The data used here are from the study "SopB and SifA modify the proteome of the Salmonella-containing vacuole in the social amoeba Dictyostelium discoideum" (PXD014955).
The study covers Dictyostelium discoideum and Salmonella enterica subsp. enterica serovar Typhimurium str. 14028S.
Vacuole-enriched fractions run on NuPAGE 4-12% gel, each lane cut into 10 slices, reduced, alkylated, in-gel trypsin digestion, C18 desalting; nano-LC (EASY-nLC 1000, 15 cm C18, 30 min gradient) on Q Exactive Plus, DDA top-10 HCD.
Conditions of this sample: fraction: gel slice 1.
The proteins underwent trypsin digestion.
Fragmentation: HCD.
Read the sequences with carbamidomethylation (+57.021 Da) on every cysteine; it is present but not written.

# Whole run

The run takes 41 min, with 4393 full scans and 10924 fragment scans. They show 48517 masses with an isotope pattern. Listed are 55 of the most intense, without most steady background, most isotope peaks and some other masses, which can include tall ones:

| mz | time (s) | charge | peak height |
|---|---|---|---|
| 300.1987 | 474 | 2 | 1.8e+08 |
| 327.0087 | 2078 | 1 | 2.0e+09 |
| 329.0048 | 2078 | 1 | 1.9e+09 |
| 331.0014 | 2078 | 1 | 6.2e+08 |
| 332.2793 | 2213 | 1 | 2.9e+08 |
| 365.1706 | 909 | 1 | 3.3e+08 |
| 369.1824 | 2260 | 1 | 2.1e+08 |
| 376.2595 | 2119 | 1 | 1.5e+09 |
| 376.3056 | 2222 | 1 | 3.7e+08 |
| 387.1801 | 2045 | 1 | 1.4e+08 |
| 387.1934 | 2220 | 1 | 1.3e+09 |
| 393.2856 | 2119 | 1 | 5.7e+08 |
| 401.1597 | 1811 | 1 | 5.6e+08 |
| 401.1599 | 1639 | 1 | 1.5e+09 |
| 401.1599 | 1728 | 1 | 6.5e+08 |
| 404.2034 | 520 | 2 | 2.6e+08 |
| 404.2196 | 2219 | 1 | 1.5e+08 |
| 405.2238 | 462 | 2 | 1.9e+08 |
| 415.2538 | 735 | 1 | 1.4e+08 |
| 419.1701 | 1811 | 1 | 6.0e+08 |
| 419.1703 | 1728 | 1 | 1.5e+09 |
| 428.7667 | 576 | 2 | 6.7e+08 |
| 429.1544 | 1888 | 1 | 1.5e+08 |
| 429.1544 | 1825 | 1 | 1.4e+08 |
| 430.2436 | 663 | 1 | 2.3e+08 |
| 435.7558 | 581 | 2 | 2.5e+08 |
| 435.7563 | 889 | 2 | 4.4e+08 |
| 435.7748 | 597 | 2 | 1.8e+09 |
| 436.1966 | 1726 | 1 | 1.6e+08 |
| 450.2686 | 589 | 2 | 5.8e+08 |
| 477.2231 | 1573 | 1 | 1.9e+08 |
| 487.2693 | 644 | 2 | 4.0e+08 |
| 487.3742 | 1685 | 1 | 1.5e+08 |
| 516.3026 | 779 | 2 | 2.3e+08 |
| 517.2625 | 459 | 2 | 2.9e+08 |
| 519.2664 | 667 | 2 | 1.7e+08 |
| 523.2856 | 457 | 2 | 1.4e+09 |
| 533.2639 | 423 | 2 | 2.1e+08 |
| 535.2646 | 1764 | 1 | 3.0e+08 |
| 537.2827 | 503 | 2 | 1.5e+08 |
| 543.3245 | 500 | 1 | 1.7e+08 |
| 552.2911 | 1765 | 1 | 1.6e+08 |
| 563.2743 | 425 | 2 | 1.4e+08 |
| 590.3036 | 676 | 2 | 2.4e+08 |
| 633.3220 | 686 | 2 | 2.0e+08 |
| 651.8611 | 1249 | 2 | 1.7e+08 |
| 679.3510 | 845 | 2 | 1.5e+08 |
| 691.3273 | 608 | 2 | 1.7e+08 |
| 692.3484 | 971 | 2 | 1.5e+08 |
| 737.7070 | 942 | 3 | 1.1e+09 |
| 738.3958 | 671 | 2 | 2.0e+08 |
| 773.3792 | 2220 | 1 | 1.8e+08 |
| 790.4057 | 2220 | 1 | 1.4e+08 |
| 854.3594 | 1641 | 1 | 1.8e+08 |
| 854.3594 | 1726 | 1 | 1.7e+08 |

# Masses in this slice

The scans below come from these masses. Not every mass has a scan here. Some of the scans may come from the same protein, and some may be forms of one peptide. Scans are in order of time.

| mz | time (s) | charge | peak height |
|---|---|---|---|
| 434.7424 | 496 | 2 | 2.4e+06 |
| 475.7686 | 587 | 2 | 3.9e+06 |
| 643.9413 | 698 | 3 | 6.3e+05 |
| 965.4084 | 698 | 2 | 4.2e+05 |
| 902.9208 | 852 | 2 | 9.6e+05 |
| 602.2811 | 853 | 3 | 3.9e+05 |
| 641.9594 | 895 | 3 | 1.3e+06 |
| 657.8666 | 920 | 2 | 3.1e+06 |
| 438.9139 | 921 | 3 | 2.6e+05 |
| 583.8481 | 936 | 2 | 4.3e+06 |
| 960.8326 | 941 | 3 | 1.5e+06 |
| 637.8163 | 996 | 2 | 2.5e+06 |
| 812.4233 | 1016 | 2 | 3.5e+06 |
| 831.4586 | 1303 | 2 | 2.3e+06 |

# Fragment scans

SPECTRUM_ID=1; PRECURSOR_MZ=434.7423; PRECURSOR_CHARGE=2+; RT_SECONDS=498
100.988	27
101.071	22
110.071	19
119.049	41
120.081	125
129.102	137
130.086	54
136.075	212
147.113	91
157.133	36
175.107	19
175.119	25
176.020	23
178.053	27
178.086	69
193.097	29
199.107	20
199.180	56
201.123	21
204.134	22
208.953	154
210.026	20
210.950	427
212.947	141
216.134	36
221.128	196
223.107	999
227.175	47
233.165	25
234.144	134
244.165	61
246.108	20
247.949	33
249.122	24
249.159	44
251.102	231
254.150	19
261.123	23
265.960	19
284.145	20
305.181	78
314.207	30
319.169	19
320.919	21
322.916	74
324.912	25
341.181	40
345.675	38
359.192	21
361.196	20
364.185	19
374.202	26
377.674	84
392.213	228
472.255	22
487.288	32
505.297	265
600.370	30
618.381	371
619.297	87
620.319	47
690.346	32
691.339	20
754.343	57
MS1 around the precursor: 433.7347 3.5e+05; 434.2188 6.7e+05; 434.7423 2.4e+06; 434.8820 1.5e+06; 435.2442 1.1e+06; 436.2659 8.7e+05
Annotated peaks: y1-18 = 129.102 | y1-17 = 130.086 | Imm-Y = 136.075 | y1 = 147.113 | int(IL-28) = 199.180 | int(LS) = 201.123 | y2-18 = 216.134 | a2 = 223.107 | int(IL) = 227.175 | y2 = 234.144 | int(SAS) = 246.108 | b2 = 251.102 | y3 = 305.181 | int(ILS) = 314.207 | int(LSAS) = 359.192 | b3 = 364.185 | y4-18 = 374.202 | y4 = 392.213 | y5-18 = 487.288 | y5 = 505.297 | y6-18 = 600.370 | y6 = 618.381
Peptide matches:
1. SYILSASK, very likely
Source protein: Dynein heavy chain, cytoplasmic (dhcA, P34036)

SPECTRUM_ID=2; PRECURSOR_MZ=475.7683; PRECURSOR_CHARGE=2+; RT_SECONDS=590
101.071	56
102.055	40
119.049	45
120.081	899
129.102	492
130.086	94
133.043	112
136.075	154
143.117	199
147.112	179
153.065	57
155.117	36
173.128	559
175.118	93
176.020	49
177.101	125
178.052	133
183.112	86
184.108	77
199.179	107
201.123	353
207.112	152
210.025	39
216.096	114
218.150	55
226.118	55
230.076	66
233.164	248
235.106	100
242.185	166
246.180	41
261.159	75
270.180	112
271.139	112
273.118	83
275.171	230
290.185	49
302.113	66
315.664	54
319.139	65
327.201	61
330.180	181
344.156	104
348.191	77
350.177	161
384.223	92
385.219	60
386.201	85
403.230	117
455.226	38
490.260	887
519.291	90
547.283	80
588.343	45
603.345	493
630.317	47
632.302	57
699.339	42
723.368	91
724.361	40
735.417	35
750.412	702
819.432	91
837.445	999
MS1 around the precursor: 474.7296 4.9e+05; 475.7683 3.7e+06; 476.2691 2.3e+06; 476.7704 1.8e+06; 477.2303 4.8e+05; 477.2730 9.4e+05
Annotated peaks: Imm-Q = 101.071 | Imm-F = 120.081 | y1-18 = 129.102 | y1-17 = 130.086 | y1 = 147.112 | a2 = 173.128 | b2-18 = 183.112 | b2 = 201.123 | int(SF-28) = 207.112 | int(SQ) = 216.096 | y2 = 218.150 | int(FI-28) = 233.164 | int(SF) = 235.106 | int(FI) = 261.159 | int(SQG) = 273.118 | y3 = 275.171 | b3-18 = 330.180 | int(SQGA) = 344.156 | b3 = 348.191 | y4-18 = 385.219 | y4-17 = 386.201 | y4 = 403.230 | y5 = 490.260 | y6 = 603.345 | y7 = 750.412 | y8-18 = 819.432 | y8 = 837.445
Peptide matches:
1. ISFISQGAK, near certain
Source protein: Dynein heavy chain, cytoplasmic (dhcA, P34036)

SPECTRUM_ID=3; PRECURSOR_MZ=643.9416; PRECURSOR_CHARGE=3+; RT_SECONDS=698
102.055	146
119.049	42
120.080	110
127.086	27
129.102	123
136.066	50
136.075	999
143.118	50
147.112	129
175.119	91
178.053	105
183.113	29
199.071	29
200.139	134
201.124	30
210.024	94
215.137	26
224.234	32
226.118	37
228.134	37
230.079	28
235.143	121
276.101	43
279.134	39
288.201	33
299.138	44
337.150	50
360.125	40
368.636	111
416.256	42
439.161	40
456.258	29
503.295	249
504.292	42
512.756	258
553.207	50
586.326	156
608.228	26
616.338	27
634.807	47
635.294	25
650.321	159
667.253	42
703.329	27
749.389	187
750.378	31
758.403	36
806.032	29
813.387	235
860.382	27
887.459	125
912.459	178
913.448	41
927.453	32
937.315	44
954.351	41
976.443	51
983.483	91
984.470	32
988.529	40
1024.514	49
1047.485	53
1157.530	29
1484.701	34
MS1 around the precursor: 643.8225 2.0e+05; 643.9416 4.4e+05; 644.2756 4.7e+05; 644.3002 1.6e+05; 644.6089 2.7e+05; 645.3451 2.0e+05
Annotated peaks: Imm-E = 102.055 | Imm-Y = 136.075 | y1 = 175.119 | b2 = 276.101 | y2 = 288.201 | y3 = 416.256 | b3 = 439.161 | y4 = 503.295 | b4 = 553.207 | y5-64 = 586.326 | y5 = 650.321 | b5 = 667.253 | y6-64 = 749.389 | y6 = 813.387 | b8-17 = 937.315 | b8 = 954.351 | y7 = 976.443 | y8-64 = 983.483 | y8 = 1047.485
Peptide matches:
1. M[Oxidation]QYNNSEAYYM[Oxidation]SQLR, near certain
Source protein: Dynein heavy chain, cytoplasmic (dhcA, P34036)

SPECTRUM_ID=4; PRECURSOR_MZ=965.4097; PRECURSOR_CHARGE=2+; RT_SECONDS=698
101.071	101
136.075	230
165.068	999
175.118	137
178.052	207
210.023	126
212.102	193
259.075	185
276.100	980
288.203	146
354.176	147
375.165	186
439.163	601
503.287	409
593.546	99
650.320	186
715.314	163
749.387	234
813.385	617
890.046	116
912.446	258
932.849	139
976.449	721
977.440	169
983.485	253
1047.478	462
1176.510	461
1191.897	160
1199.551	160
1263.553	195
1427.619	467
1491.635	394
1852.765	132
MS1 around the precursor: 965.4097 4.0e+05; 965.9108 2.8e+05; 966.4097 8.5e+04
The same neutral mass as scan 3, in a different charge state and at about the same time. Recurring here: scan 3's b3, y1, y2, y4, y5, y6, y7 and y8.
Annotated peaks: Imm-Q = 101.071 | Imm-Y = 136.075 | y1 = 175.118 | b2-64 = 212.102 | b2-17 = 259.075 | b2 = 276.100 | y2 = 288.203 | b3-64 = 375.165 | b3 = 439.163 | y4 = 503.287 | y5 = 650.320 | y6-64 = 749.387 | y6 = 813.385 | y7-64 = 912.446 | y7 = 976.449 | y8-64 = 983.485 | y8 = 1047.478 | y9 = 1176.510 | y10-64 = 1199.551 | y10 = 1263.553 | y12 = 1491.635
Peptide matches:
1. M[Oxidation]QYNNSEAYYM[Oxidation]SQLR, near certain
Source protein: Dynein heavy chain, cytoplasmic (dhcA, P34036)

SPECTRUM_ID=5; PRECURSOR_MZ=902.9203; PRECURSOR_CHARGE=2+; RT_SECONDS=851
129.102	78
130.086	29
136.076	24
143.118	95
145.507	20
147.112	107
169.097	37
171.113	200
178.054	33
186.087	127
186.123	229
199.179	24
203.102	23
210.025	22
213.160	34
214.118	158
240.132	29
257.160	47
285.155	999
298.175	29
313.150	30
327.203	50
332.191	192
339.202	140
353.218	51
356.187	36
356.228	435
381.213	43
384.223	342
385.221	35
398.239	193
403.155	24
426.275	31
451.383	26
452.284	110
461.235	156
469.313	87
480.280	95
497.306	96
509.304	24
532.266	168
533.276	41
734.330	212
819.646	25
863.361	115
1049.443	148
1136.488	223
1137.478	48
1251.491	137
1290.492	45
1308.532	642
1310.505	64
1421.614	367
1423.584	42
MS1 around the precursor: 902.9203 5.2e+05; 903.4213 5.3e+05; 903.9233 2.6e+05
Annotated peaks: y1-18 = 129.102 | y1-17 = 130.086 | a2 = 143.118 | y1 = 147.112 | b2 = 171.113 | int(AN) = 186.087 | int(NV-28) = 186.123 | int(VL) = 213.160 | int(NV) = 214.118 | a3 = 257.160 | b3 = 285.155 | int(NVL) = 327.203 | y3 = 332.191 | a4 = 356.228 | b4 = 384.223 | int(ANVL) = 398.239 | y4 = 461.235 | a5 = 469.313 | b5-17 = 480.280 | b5 = 497.306 | y5 = 532.266 | y7 = 734.330 | y8 = 863.361 | y9 = 1049.443 | y10 = 1136.488 | y12 = 1308.532 | y13 = 1421.614
Peptide matches:
1. VANVLGDSWESDAEGQK, near certain
Source protein: Dynein heavy chain, cytoplasmic (dhcA, P34036)

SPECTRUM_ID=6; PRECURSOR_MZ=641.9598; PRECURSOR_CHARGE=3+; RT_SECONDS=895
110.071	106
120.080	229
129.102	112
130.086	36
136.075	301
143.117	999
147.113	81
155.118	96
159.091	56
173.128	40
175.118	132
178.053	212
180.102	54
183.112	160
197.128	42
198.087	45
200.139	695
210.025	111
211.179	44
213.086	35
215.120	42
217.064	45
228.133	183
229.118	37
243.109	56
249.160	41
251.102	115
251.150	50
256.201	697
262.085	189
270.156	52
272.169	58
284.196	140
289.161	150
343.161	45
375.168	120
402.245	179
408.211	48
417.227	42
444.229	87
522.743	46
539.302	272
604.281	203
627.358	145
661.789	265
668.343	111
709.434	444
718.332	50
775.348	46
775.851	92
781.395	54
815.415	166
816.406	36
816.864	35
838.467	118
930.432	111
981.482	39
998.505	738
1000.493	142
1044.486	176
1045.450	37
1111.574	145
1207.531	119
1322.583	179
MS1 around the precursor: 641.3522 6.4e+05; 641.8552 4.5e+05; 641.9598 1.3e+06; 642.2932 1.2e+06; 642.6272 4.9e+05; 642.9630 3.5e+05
Annotated peaks: Imm-H = 110.071 | Imm-F = 120.080 | Imm-Y = 136.075 | y1 = 175.118 | a2 = 200.139 | b2 = 228.133 | int(ID) = 229.118 | int(HL) = 251.150 | int(M[Oxidation]N) = 262.085 | y4^2 = 270.156 | y2 = 289.161 | int(NID) = 343.161 | b3 = 375.168 | y3 = 402.245 | y6^2 = 408.211 | y8^2 = 522.743 | y4 = 539.302 | y9^2 = 604.281 | y10^2 = 661.789 | y5 = 668.343 | y11^2 = 718.332 | y12^2 = 775.348 | y6 = 815.415 | y7 = 930.432 | y8 = 1044.486 | b9-64 = 1045.450 | y9 = 1207.531 | y10 = 1322.583
Peptide matches:
1. NLM[Oxidation]NIDYNDFEHLNR, near certain
Source protein: Dynein heavy chain, cytoplasmic (dhcA, P34036)

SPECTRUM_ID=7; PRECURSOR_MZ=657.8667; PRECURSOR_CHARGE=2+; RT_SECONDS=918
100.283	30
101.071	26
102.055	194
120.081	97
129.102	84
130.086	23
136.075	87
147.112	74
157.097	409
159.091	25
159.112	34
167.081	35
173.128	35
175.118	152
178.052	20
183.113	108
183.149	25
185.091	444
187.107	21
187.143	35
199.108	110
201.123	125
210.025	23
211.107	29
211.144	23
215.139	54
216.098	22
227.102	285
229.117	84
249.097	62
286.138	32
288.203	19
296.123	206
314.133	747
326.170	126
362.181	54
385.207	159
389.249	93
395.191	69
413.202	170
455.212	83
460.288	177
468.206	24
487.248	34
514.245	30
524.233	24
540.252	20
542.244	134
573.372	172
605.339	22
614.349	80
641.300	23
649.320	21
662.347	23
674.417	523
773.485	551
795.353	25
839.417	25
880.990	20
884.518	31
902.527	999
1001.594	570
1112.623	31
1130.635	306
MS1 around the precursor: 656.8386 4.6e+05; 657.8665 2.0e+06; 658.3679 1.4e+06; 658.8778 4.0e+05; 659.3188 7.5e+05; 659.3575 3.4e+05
Annotated peaks: Imm-E = 102.055 | a2 = 157.097 | b2-18 = 167.081 | int(VT-28) = 173.128 | y1 = 175.118 | int(VT-18) = 183.113 | b2 = 185.091 | int(TL-28) = 187.143 | int(PE-28) = 199.108 | int(VT) = 201.123 | int(EV-18) = 211.107 | int(TL) = 215.139 | int(PE) = 227.102 | int(EV) = 229.117 | a3 = 286.138 | y2 = 288.203 | b3-18 = 296.123 | b3 = 314.133 | int(PEV) = 326.170 | a4 = 385.207 | y3 = 389.249 | b4-18 = 395.191 | b4 = 413.202 | int(PEVE) = 455.212 | y4 = 460.288 | b5-18 = 524.233 | b5 = 542.244 | y5 = 573.372 | y11-18^2 = 605.339 | y11^2 = 614.349 | y6 = 674.417 | y7 = 773.485 | y8-18 = 884.518 | y8 = 902.527 | y9 = 1001.594 | y10-18 = 1112.623 | y10 = 1130.635
Peptide matches:
1. SPEVEVTLATLR, near certain
Source protein: Dynein heavy chain, cytoplasmic (dhcA, P34036)

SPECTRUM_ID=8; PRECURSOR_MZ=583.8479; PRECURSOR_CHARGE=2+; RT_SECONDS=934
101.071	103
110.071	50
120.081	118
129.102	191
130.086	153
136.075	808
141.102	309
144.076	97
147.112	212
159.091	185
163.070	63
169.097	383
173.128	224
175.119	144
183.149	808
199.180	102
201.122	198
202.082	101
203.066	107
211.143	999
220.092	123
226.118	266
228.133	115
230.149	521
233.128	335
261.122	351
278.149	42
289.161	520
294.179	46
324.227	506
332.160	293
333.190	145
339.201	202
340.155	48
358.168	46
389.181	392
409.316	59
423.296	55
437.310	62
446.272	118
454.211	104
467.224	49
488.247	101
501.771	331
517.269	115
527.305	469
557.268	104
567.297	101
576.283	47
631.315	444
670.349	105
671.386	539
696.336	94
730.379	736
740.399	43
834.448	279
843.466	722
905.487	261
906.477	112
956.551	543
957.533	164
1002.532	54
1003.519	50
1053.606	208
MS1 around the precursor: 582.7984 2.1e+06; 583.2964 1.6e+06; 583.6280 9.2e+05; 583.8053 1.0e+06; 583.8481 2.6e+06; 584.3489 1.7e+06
Annotated peaks: y1 = 175.119 | a2 = 183.149 | b2 = 211.143 | int(NI) = 228.133 | y2 = 289.161 | b3 = 324.227 | a4 = 409.316 | int(PLIV) = 423.296 | b4 = 437.310 | y4 = 517.269 | y9^2 = 527.305 | y5 = 631.315 | y6 = 730.379 | y7 = 843.466 | y8 = 956.551 | y9 = 1053.606
Peptide matches:
1. IPLIVNIDNR, near certain
Source protein: Dynein heavy chain, cytoplasmic (dhcA, P34036)

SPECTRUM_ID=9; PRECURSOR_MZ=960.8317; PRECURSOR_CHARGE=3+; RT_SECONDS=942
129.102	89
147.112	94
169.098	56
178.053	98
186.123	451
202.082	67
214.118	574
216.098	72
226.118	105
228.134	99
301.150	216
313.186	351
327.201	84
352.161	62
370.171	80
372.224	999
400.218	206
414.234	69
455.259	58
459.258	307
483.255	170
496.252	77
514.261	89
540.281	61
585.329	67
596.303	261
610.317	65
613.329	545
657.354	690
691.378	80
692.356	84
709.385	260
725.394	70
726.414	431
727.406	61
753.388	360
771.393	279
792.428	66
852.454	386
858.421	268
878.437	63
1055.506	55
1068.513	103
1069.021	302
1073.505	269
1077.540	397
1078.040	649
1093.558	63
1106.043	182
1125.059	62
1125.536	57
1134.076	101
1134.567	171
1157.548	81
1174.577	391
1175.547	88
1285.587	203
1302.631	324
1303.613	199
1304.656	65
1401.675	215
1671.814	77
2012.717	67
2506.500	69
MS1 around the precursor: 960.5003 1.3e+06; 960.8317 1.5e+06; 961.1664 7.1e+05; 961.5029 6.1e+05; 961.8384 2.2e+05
Annotated peaks: y1-18 = 129.102 | y1 = 147.112 | a2 = 186.123 | int(SN) = 202.082 | b2 = 214.118 | int(SQ) = 216.098 | int(PQ) = 226.118 | int(VQ) = 228.134 | int(VSN) = 301.150 | b3 = 313.186 | int(NVL) = 327.201 | int(PGSQ) = 370.171 | y3 = 372.224 | b4 = 400.218 | int(SNVL) = 414.234 | y4 = 459.258 | int(PGSQL) = 483.255 | b5-18 = 496.252 | b5 = 514.261 | a6 = 585.329 | b6-17 = 596.303 | b6 = 613.329 | y6 = 657.354 | y13-18^2 = 692.356 | b7-17 = 709.385 | b7 = 726.414 | y7-18 = 753.388 | y7 = 771.393 | y8 = 858.421 | y10-18 = 1055.506 | y22-17^2 = 1069.021 | y10 = 1073.505 | y22^2 = 1077.540 | y22^2+i = 1078.040 | y23-18^2 = 1125.059 | y23^2 = 1134.076 | y11-17 = 1157.548 | y11 = 1174.577 | y12-17 = 1285.587 | y12 = 1302.631 | y13 = 1401.675 | y17 = 1671.814
Peptide matches:
1. NVVSNVLPGSQLGGGVVQTNTSNPTSPQK isolated at M+1, very likely
Source protein: Dynein heavy chain, cytoplasmic (dhcA, P34036)

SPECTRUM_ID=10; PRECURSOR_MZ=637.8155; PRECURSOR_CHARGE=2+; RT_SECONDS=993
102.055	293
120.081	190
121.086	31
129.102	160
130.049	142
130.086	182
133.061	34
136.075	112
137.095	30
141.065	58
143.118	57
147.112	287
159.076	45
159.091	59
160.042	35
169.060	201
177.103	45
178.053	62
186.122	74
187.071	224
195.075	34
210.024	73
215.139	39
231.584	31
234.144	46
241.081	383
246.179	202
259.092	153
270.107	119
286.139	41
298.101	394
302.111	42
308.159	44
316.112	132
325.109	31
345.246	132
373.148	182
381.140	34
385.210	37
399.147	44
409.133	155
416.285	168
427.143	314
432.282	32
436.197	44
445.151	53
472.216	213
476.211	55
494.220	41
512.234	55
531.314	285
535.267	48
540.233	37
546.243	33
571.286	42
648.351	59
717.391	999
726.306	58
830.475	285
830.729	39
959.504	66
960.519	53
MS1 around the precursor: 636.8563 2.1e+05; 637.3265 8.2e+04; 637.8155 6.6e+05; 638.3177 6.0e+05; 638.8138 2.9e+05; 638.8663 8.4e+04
Annotated peaks: a1 = 102.055 | y1-18 = 129.102 | y1-17 = 130.086 | y1 = 147.112 | a2 = 159.076 | Imm-W = 159.091 | b2-18 = 169.060 | b2 = 187.071 | int(EE-18) = 241.081 | y2 = 246.179 | int(EE) = 259.092 | int(DAV) = 286.139 | b3-18 = 298.101 | int(WD) = 302.111 | b3 = 316.112 | y3 = 345.246 | int(WDA) = 373.148 | y4 = 416.285 | b4-18 = 427.143 | b4 = 445.151 | int(WDAV) = 472.216 | y5 = 531.314 | b5-18 = 540.233 | y6 = 717.391 | b6-18 = 726.306 | y7 = 830.475 | y8 = 959.504
Peptide matches:
1. EGEEIWDAVVK, near certain
Source protein: Dynein heavy chain, cytoplasmic (dhcA, P34036)

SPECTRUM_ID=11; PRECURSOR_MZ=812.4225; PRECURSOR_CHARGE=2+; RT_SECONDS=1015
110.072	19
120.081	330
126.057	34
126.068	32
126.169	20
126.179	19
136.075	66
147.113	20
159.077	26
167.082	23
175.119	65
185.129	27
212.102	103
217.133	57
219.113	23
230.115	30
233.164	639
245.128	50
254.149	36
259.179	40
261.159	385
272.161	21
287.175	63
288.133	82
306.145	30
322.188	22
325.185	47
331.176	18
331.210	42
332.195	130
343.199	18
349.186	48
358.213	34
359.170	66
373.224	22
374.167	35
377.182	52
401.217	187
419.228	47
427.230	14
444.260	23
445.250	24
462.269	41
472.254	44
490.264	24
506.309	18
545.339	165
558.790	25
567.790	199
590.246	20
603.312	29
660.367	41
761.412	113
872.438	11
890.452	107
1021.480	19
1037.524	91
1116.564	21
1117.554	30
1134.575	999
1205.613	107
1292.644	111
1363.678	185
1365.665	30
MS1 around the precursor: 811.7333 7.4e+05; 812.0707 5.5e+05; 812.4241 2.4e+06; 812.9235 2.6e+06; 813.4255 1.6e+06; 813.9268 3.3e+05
Annotated peaks: Imm-F = 120.081 | int(AS) = 159.077 | y1 = 175.119 | int(IA) = 185.129 | int(ASA-18) = 212.102 | int(PF-28) = 217.133 | int(ASA) = 230.115 | a2 = 233.164 | int(PF) = 245.128 | int(IAS-18) = 254.149 | b2 = 261.159 | int(IAS) = 272.161 | y3 = 331.210 | b3 = 332.195 | int(IASA) = 343.199 | int(PFE) = 374.167 | b4-18 = 401.217 | b4 = 419.228 | a5 = 462.269 | b5-18 = 472.254 | b5 = 490.264 | y5 = 545.339 | y10-18^2 = 558.790 | y10^2 = 567.790 | int(PFETD) = 590.246 | y11^2 = 603.312 | y6 = 660.367 | y7 = 761.412 | y8-18 = 872.438 | y8 = 890.452 | y9 = 1037.524 | y10-18 = 1116.564 | y10-17 = 1117.554 | y10 = 1134.575 | y11 = 1205.613 | y12 = 1292.644 | y13 = 1363.678
Peptide matches:
1. FIASAPFETDTIGVR, near certain
Source protein: Dynein heavy chain, cytoplasmic (dhcA, P34036)

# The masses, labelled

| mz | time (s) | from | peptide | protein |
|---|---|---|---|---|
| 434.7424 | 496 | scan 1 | SYILSASK | dhcA |
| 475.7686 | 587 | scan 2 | ISFISQGAK | dhcA |
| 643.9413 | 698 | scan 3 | M[Oxidation]QYNNSEAYYM[Oxidation]SQLR | dhcA |
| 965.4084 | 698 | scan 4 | M[Oxidation]QYNNSEAYYM[Oxidation]SQLR | dhcA |
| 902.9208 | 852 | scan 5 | VANVLGDSWESDAEGQK | dhcA |
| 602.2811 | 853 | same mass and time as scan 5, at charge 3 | VANVLGDSWESDAEGQK | dhcA |
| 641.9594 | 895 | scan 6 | NLM[Oxidation]NIDYNDFEHLNR | dhcA |
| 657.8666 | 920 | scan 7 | SPEVEVTLATLR | dhcA |
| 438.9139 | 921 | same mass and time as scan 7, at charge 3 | SPEVEVTLATLR | dhcA |
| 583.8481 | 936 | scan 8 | IPLIVNIDNR | dhcA |
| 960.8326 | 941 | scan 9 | NVVSNVLPGSQLGGGVVQTNTSNPTSPQK isolated at M+1 | dhcA |
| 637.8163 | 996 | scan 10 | EGEEIWDAVVK | dhcA |
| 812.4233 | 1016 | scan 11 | FIASAPFETDTIGVR | dhcA |
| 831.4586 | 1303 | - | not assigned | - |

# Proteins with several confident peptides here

- Scans 1, 2, 3, 4, 5, 6, 7, 8, 9, 10 and 11: 10 peptides of Dynein heavy chain, cytoplasmic (dhcA, P34036). These scans cover residues 191-198, 345-356, 361-375, 452-466, 498-507, 527-555, 582-592, 666-680, 706-722 and 799-807 of its 4730 residues.